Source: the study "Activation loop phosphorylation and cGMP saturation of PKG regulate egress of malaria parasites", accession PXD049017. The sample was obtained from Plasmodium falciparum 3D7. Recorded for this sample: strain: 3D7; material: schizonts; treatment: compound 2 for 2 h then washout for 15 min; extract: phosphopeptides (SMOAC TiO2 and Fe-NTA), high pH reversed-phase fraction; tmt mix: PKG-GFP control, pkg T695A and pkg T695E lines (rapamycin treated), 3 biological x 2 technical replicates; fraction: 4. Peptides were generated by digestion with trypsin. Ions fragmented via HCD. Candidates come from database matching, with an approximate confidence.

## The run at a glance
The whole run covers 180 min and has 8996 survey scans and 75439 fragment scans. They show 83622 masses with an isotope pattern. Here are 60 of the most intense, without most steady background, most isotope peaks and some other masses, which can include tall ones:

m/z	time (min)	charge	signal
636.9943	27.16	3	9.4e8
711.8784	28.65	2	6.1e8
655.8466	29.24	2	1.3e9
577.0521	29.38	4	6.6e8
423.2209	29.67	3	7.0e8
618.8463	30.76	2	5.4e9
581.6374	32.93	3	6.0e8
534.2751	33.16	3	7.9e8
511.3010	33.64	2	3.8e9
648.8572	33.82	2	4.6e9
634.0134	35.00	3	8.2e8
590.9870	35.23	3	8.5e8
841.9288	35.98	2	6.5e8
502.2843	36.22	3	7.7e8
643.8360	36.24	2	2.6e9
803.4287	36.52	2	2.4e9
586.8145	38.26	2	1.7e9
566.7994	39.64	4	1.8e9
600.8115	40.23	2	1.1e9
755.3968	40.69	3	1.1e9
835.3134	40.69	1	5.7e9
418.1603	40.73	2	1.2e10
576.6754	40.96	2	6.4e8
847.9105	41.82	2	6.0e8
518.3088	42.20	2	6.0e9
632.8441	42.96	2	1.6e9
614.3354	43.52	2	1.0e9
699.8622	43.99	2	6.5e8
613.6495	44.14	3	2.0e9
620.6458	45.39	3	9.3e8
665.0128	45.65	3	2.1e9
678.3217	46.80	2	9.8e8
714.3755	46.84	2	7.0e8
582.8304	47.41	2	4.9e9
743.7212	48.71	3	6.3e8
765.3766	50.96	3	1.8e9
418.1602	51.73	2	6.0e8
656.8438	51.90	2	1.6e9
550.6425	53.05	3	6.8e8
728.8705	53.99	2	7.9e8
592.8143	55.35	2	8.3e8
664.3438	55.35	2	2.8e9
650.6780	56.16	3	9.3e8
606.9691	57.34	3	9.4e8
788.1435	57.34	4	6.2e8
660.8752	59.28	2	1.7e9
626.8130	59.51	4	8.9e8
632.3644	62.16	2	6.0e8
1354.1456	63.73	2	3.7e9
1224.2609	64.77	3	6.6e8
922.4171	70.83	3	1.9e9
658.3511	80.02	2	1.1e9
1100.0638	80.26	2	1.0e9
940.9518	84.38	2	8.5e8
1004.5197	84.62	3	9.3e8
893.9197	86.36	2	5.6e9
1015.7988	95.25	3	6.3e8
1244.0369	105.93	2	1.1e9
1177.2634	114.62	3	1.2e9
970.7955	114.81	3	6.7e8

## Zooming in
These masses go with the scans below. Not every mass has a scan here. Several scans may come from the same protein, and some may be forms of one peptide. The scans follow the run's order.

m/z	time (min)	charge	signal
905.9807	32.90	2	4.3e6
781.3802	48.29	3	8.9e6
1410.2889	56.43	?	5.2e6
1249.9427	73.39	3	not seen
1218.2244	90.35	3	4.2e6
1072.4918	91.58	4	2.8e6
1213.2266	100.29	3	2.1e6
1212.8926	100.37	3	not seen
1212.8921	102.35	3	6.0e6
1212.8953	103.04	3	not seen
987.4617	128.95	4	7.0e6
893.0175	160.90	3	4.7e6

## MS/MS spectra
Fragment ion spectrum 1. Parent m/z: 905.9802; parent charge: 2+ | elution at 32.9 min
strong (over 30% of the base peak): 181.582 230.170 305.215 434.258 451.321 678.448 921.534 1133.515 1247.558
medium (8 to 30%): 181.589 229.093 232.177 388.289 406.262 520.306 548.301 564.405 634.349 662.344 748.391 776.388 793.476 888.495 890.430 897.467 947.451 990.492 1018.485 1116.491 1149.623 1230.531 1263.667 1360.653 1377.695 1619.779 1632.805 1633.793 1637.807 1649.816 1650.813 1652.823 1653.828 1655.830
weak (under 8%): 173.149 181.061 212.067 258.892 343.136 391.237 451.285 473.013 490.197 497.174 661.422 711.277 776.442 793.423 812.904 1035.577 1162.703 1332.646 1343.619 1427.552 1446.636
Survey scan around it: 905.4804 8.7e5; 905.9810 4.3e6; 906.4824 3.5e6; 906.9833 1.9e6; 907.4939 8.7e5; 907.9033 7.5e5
Likeliest peptide: [TMTpro]-ENNNNGADNIK[TMTpro]
P(correct): 0.99
Not ruled out: nothing close
Matched peaks: 229.093: int NN | 305.215: tag ion | 343.136: int NNN | 406.262: a1+ | 434.258: b1+ | 451.321: y1+ | 520.306: a2+ | 548.301: b2+ | 564.405: y2+ | 634.349: a3+ | 661.422: y3-NH3+ | 662.344: b3+ | 678.448: y3+ | 748.391: a4+ | 776.388: b4+ | 776.442: y4-NH3+ | 793.476: y4+ | 890.430: b5+ | 897.467: precursor-NH3++ | 921.534: y6+ | 947.451: b6+ | 990.492: a7+ | 1018.485: b7+ | 1035.577: y7+ | 1116.491: b8-NH3+ | 1133.515: b8+ | 1149.623: y8+ | 1230.531: b9-NH3+ | 1247.558: b9+ | 1263.667: y9+ | 1332.646: a10+ | 1343.619: b10-NH3+ | 1360.653: b10+ | 1377.695: y10+

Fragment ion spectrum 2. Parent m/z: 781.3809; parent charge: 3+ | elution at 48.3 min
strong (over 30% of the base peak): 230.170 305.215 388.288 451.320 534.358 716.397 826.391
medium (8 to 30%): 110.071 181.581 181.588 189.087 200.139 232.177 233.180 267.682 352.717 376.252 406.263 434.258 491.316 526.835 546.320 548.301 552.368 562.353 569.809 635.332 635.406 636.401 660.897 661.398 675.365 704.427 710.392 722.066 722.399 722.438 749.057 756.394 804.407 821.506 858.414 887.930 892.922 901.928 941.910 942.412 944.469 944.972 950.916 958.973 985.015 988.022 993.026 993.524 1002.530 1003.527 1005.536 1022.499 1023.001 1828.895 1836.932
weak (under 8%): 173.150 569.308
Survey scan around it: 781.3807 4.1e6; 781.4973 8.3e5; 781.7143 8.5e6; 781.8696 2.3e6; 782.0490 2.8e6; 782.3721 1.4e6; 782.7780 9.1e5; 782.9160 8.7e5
Likeliest peptide: [TMTpro]-ENYDK[TMTpro]S[Phospho]NS[Phospho]GQK[TMTpro]
P(correct): 0.95
Not ruled out: nothing close
Matched peaks: 305.215: tag ion | 406.263: a1+ | 434.258: b1+ | 451.320: y1+ | 548.301: b2+ | 562.353: y2-NH3+ | 636.401: y3+ | 826.391: b4+

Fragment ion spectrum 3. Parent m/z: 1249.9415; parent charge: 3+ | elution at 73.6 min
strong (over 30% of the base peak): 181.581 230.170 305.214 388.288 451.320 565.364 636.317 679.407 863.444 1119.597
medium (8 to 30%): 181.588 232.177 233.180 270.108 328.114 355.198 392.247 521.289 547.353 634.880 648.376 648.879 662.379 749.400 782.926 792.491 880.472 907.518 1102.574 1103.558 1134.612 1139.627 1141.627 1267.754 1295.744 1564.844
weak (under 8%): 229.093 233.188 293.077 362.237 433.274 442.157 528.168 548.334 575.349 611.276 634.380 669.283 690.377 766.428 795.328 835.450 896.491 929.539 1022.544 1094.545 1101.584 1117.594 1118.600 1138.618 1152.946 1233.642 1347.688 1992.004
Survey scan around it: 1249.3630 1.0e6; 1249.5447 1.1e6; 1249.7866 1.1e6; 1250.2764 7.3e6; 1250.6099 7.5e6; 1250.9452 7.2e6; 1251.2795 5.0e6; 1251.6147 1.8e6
Likeliest peptide: no confident match

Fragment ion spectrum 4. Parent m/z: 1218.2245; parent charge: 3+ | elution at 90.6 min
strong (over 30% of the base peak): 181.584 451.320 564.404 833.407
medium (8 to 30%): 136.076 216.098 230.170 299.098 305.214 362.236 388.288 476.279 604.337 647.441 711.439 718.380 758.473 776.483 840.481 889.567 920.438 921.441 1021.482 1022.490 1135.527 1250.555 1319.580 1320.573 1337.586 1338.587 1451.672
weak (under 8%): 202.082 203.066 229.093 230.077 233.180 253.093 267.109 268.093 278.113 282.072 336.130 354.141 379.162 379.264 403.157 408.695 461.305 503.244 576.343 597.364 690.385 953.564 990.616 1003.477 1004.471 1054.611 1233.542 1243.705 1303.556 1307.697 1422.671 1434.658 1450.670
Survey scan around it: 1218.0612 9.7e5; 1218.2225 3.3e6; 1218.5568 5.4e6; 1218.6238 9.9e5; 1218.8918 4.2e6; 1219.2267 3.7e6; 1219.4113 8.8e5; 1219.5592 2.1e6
Likeliest peptide: [TMTpro]-GNQNDSTNDSIYNTSSNNS[Phospho]SNTLEM[Oxidation]LK[TMTpro]
P(correct): 0.30
Not ruled out: [TMTpro]-GNQNDSTNDSIYNTSSNNSS[Phospho]NTLEM[Oxidation]LK[TMTpro], probability 0.30; [TMTpro]-GNQNDSTNDSIYNTS[Phospho]SNNSSNTLEM[Oxidation]LK[TMTpro], probability 0.15; [TMTpro]-GNQNDSTNDSIYNTSS[Phospho]NNSSNTLEM[Oxidation]LK[TMTpro], probability 0.15; anything else, probability 0.10
The peaks do not settle the modification site.
Matched peaks (best match): 136.076: imm(Y) | 202.082: int SN | 203.066: int DS | 216.098: int TN | 229.093: int NN | 230.077: int ND | 278.113: int YN | 305.214: tag ion | 362.236: b1+ | 379.162: int YNT | 403.157: int SSNN | 451.320: y1+ | 476.279: b2+ | 564.404: y2+ | 576.343: a3+ | 604.337: b3+ | 647.441: y3-CH4SO+ | 690.385: a4+ | 711.439: y3+ | 718.380: b4+ | 776.483: y4-CH4SO+ | 833.407: b5+ | 840.481: y4+ | 889.567: y5-CH4SO+ | 920.438: b6+ | 921.441: b6+ iso1 | 953.564: y5+ | 990.616: y6-CH4SO+ | 1003.477: b7-H2O+ | 1021.482: b7+ | 1022.490: b7+ iso1 | 1054.611: y6+ | 1135.527: b8+ | 1250.555: b9+ | 1319.580: b10-H2O+ | 1320.573: b10-H2O+ iso1 | 1337.586: b10+ | 1338.587: b10+ iso1 | 1422.671: a11+ | 1450.670: b11+ | 1451.672: b11+ iso1

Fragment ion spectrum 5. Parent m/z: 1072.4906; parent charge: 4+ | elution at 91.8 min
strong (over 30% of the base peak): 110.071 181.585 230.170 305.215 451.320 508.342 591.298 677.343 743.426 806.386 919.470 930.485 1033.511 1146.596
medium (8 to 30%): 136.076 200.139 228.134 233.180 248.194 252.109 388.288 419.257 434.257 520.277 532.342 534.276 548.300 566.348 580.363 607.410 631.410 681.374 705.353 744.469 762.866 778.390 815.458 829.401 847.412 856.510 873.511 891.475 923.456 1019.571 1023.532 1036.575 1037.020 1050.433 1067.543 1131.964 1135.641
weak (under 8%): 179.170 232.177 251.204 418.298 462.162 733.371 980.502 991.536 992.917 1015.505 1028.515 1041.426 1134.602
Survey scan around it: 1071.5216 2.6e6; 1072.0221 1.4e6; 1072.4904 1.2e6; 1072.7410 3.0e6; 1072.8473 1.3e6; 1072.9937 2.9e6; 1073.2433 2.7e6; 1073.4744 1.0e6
Likeliest peptide: [TMTpro]-ENEEINIYS[Phospho]NDS[Phospho]TQININESNEHVYEHVGK[TMTpro]
P(correct): 0.40
Not ruled out: [TMTpro]-ENEEINIYS[Phospho]NDST[Phospho]QININESNEHVYEHVGK[TMTpro], probability 0.20; [TMTpro]-ENEEINIYSNDS[Phospho]T[Phospho]QININESNEHVYEHVGK[TMTpro], probability 0.15; [TMTpro]-ENEEINIY[Phospho]S[Phospho]NDSTQININESNEHVYEHVGK[TMTpro], probability 0.10; anything else, probability 0.15
The peaks do not settle the modification site.
Matched peaks (best match): 110.071: imm(H) | 136.076: imm(Y) | 200.139: int IN-CO | 228.134: int IN | 305.215: tag ion | 434.257: b1+ | 451.320: y1+ | 508.342: y2+ | 548.300: b2+ | 607.410: y3+ | 677.343: b3+ | 744.469: y4+ | 778.390: a4+ | 806.386: b4+ | 873.511: y5+ | 891.475: a5+ | 919.470: b5+ | 923.456: y13++ | 1015.505: b6-H2O+ | 1028.515: y15-NH3++ | 1033.511: b6+ | 1036.575: y6+ | 1037.020: y15++ | 1135.641: y7+ | 1146.596: b7+

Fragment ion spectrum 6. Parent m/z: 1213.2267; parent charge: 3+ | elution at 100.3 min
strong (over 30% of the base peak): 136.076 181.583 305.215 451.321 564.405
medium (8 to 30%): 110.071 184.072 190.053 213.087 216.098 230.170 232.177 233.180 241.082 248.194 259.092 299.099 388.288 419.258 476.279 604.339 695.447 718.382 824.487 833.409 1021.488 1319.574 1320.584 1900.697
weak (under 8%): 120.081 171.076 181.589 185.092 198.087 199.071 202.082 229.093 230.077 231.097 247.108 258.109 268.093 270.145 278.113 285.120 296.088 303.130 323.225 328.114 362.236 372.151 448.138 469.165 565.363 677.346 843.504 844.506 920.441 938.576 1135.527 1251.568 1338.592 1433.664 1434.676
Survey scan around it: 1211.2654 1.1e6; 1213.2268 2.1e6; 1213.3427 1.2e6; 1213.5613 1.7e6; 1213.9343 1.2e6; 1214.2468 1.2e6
Likeliest peptide: [TMTpro]-GNQNDSTNDS[Phospho]IYNTSSNNSSNTLEMLK[TMTpro] with an M+1 precursor
P(correct): 0.30
Not ruled out: [TMTpro]-GNQNDSTNDSIYNTSSNNS[Phospho]SNTLEMLK[TMTpro] with an M+1 precursor, probability 0.10; [TMTpro]-GNQNDSTNDSIYNTSSNNSS[Phospho]NTLEMLK[TMTpro] with an M+1 precursor, probability 0.10; [TMTpro]-GNQNDSTNDSIYNTS[Phospho]SNNSSNTLEMLK[TMTpro] with an M+1 precursor, probability 0.10; anything else, probability 0.40
The peaks do not settle the modification site.
Matched peaks (best match): 136.076: imm(Y) | 285.120: int STN-H2O | 303.130: int STN | 305.215: tag ion | 362.236: b1+ | 451.321: y1+ | 476.279: b2+ | 564.405: y2+ | 604.339: b3+ | 695.447: y3+ | 718.382: b4+ | 824.487: y4+ | 833.409: b5+ | 920.441: b6+ | 1021.488: b7+ | 1135.527: b8+ | 1251.568: y19++ | 1319.574: b10-H3PO4+ | 1320.584: b10-H3PO4+ iso1

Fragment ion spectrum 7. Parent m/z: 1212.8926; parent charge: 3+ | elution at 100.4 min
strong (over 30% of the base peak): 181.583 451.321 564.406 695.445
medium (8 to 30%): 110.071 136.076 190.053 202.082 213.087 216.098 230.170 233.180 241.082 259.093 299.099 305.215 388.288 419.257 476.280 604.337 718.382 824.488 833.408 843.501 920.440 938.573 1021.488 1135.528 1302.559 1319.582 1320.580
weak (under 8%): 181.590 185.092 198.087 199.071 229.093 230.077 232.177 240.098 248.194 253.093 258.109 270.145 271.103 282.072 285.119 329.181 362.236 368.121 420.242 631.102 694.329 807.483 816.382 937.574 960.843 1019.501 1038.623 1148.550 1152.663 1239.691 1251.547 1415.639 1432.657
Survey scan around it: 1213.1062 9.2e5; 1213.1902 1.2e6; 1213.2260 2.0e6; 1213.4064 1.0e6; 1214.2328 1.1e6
Likeliest peptide: [TMTpro]-GNQNDSTNDS[Phospho]IYNTSSNNSSNTLEMLK[TMTpro]
P(correct): 0.55
Not ruled out: [TMTpro]-GNQNDSTNDSIYNTS[Phospho]SNNSSNTLEMLK[TMTpro], probability 0.10; [TMTpro]-GNQNDSTNDSIYNTSS[Phospho]NNSSNTLEMLK[TMTpro], probability 0.10; [TMTpro]-GNQNDSTNDSIYNTSSNNS[Phospho]SNTLEMLK[TMTpro], probability 0.10; anything else, probability 0.15
The peaks do not settle the modification site.
Matched peaks (best match): 136.076: imm(Y) | 198.087: int TN-H2O | 202.082: int SN | 216.098: int TN | 229.093: int NN | 230.077: int ND | 305.215: tag ion | 329.181: int NTL | 362.236: b1+ | 451.321: y1+ | 476.280: b2+ | 564.406: y2+ | 604.337: b3+ | 695.445: y3+ | 718.382: b4+ | 816.382: b5-NH3+ | 824.488: y4+ | 833.408: b5+ | 920.440: b6+ | 937.574: y5+ | 1021.488: b7+ | 1038.623: y6+ | 1135.528: b8+ | 1152.663: y7+ | 1239.691: y8+ | 1319.582: b10-H3PO4+ | 1320.580: b10-H3PO4+ iso1 | 1432.657: b11-H3PO4+

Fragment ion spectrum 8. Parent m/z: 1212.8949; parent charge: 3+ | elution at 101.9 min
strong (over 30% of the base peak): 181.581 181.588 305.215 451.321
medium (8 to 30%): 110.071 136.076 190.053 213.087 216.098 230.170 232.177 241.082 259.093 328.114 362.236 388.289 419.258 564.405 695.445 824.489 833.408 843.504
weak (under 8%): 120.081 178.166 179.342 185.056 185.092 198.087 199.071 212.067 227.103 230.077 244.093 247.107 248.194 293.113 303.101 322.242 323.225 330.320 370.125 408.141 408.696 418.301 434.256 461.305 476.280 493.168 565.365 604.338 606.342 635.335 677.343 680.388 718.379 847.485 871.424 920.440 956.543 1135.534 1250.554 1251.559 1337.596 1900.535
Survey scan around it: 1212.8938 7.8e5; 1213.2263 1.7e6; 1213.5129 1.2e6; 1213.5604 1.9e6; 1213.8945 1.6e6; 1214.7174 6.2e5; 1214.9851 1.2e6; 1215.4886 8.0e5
Likeliest peptide: [TMTpro]-GNQNDSTNDSIYNTSSNNS[Phospho]SNTLEMLK[TMTpro]
P(correct): 0.20
Not ruled out: [TMTpro]-GNQNDSTNDSIYNTSSNNSS[Phospho]NTLEMLK[TMTpro], probability 0.15; [TMTpro]-GNQNDSTNDSIYNTS[Phospho]SNNSSNTLEMLK[TMTpro], probability 0.15; [TMTpro]-GNQNDSTNDSIYNTSS[Phospho]NNSSNTLEMLK[TMTpro], probability 0.15; anything else, probability 0.35
The peaks do not settle the modification site.
Matched peaks (best match): 136.076: imm(Y) | 305.215: tag ion | 362.236: b1+ | 451.321: y1+ | 476.280: b2+ | 564.405: y2+ | 604.338: b3+ | 695.445: y3+ | 718.379: b4+ | 824.489: y4+ | 833.408: b5+ | 920.440: b6+ | 1135.534: b8+ | 1250.554: b9+ | 1337.596: b10+

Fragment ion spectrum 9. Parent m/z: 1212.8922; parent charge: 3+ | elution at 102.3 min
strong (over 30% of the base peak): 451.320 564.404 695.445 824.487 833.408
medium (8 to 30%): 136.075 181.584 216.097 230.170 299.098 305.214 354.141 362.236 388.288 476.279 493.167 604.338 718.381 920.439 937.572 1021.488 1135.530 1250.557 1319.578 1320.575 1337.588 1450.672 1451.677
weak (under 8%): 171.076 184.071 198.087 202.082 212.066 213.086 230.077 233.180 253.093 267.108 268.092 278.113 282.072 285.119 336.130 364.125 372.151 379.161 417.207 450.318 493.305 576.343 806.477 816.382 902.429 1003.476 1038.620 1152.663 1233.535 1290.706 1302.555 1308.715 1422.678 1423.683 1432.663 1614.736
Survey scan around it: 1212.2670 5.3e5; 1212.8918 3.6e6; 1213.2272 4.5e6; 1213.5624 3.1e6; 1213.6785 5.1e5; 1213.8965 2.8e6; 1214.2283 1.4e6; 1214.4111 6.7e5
Likeliest peptide: [TMTpro]-GNQNDSTNDSIYNTSSNNSS[Phospho]NTLEMLK[TMTpro]
P(correct): 0.35
Not ruled out: [TMTpro]-GNQNDSTNDSIYNTSSNNS[Phospho]SNTLEMLK[TMTpro], probability 0.30; [TMTpro]-GNQNDSTNDSIYNTS[Phospho]SNNSSNTLEMLK[TMTpro], probability 0.15; [TMTpro]-GNQNDSTNDSIYNTSS[Phospho]NNSSNTLEMLK[TMTpro], probability 0.15
The peaks do not settle the modification site.
Matched peaks (best match): 136.075: imm(Y) | 184.071: int SN-H2O | 198.087: int TN-H2O | 202.082: int SN | 216.097: int TN | 230.077: int ND | 278.113: int YN | 305.214: tag ion | 362.236: b1+ | 379.161: int YNT | 451.320: y1+ | 476.279: b2+ | 564.404: y2+ | 576.343: a3+ | 604.338: b3+ | 695.445: y3+ | 718.381: b4+ | 806.477: y4-H2O+ | 816.382: b5-NH3+ | 824.487: y4+ | 833.408: b5+ | 902.429: b6-H2O+ | 920.439: b6+ | 937.572: y5+ | 1003.476: b7-H2O+ | 1021.488: b7+ | 1038.620: y6+ | 1135.530: b8+ | 1152.663: y7+ | 1233.535: b9-NH3+ | 1250.557: b9+ | 1308.715: y9-H3PO4+ | 1319.578: b10-H2O+ | 1320.575: b10-H2O+ iso1 | 1337.588: b10+ | 1422.678: a11+ | 1423.683: a11+ iso1 | 1432.663: b11-H2O+ | 1450.672: b11+ | 1451.677: b11+ iso1

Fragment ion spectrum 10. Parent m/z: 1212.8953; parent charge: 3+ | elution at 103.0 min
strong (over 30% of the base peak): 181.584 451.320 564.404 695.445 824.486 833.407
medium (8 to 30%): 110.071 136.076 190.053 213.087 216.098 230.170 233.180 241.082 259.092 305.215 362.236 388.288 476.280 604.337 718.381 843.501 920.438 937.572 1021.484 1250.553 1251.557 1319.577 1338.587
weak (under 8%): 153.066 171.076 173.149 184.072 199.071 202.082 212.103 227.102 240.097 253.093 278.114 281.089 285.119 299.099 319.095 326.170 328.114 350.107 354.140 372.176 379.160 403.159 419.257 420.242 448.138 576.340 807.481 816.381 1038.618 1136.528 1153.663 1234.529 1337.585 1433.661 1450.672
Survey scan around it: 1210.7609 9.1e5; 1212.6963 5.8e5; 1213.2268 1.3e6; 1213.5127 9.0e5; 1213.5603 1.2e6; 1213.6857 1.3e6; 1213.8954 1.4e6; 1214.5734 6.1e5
Likeliest peptide: [TMTpro]-GNQNDSTNDSIYNTSSNNS[Phospho]SNTLEMLK[TMTpro]
P(correct): 0.25
Not ruled out: [TMTpro]-GNQNDSTNDSIYNTSSNNSS[Phospho]NTLEMLK[TMTpro], probability 0.25; [TMTpro]-GNQNDSTNDSIYNTS[Phospho]SNNSSNTLEMLK[TMTpro], probability 0.15; [TMTpro]-GNQNDSTNDSIYNTSS[Phospho]NNSSNTLEMLK[TMTpro], probability 0.15; anything else, probability 0.20
The peaks do not settle the modification site.
Matched peaks (best match): 136.076: imm(Y) | 184.072: int SN-H2O | 202.082: int SN | 216.098: int TN | 278.114: int YN | 305.215: tag ion | 362.236: b1+ | 379.160: int YNT | 403.159: int SSNN | 451.320: y1+ | 476.280: b2+ | 564.404: y2+ | 576.340: a3+ | 604.337: b3+ | 695.445: y3+ | 718.381: b4+ | 816.381: b5-NH3+ | 824.486: y4+ | 833.407: b5+ | 920.438: b6+ | 937.572: y5+ | 1021.484: b7+ | 1038.618: y6+ | 1250.553: b9+ | 1251.557: b9+ iso1 | 1319.577: b10-H2O+ | 1337.585: b10+ | 1338.587: b10+ iso1 | 1450.672: b11+

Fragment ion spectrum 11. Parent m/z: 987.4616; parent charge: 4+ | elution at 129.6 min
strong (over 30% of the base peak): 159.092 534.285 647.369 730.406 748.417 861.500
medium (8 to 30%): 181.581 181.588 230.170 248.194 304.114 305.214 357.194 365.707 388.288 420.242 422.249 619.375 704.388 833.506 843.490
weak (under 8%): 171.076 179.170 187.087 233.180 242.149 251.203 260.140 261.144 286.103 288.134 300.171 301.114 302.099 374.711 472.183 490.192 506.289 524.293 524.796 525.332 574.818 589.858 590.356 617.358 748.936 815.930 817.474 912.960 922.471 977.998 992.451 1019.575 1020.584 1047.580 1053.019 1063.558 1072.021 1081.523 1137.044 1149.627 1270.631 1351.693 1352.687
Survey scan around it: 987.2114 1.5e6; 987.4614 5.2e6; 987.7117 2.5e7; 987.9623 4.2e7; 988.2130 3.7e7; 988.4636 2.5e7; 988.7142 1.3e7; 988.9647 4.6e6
Likeliest peptide: not identified

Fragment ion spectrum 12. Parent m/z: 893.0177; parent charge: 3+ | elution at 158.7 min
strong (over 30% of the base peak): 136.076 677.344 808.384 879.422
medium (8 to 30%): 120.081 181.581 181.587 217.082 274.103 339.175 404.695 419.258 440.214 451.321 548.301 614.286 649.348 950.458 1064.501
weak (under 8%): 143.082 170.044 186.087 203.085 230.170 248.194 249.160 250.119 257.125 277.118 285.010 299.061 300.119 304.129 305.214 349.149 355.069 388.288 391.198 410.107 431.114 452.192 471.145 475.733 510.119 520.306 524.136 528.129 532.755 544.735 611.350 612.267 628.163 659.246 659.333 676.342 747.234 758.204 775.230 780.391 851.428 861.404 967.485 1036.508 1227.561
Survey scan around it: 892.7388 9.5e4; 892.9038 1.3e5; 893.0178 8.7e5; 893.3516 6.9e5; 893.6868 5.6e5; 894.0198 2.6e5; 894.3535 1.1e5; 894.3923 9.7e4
Likeliest peptide: not identified

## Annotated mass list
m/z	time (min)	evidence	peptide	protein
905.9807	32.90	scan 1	[TMTpro]-ENNNNGADNIK[TMTpro]	DNA-binding chaperone, putative (Q8I5N9)
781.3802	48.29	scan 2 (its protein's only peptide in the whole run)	[TMTpro]-ENYDK[TMTpro]S[Phospho]NS[Phospho]GQK[TMTpro]	Bax inhibitor 1, putative (Q8I4U9) (rests on one peptide)
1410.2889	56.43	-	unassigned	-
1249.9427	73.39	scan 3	unassigned	-
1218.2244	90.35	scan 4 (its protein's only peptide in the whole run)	[TMTpro]-GNQNDSTNDSIYNTSSNNS[Phospho]SNTLEM[Oxidation]LK[TMTpro] (site uncertain)	Importin subunit alpha (Q8IAW0) (rests on one peptide)
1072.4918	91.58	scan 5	[TMTpro]-ENEEINIYS[Phospho]NDS[Phospho]TQININESNEHVYEHVGK[TMTpro] (site uncertain)	DNA-binding chaperone, putative (Q8I5N9)
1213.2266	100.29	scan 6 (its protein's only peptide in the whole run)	[TMTpro]-GNQNDSTNDS[Phospho]IYNTSSNNSSNTLEMLK[TMTpro] with an M+1 precursor (only a guess)	Importin subunit alpha (Q8IAW0), if the peptide is right (rests on one peptide)
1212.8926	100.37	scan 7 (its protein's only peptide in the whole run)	[TMTpro]-GNQNDSTNDS[Phospho]IYNTSSNNSSNTLEMLK[TMTpro] (site uncertain)	Importin subunit alpha (Q8IAW0) (rests on one peptide)
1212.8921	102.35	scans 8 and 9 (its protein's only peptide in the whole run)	[TMTpro]-GNQNDSTNDSIYNTSSNNSS[Phospho]NTLEMLK[TMTpro] (site uncertain)	Importin subunit alpha (Q8IAW0) (rests on one peptide)
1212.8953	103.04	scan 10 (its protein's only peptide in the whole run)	[TMTpro]-GNQNDSTNDSIYNTSSNNS[Phospho]SNTLEMLK[TMTpro] (site uncertain)	Importin subunit alpha (Q8IAW0) (rests on one peptide)
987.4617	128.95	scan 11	unassigned	-
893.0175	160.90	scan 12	unassigned	-

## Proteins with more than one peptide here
- Scans 1 and 5: 2 peptides of DNA-binding chaperone, putative (PF3D7_1216900, Q8I5N9). These scans cover residues 149-159 and 706-735 of its 939 residues.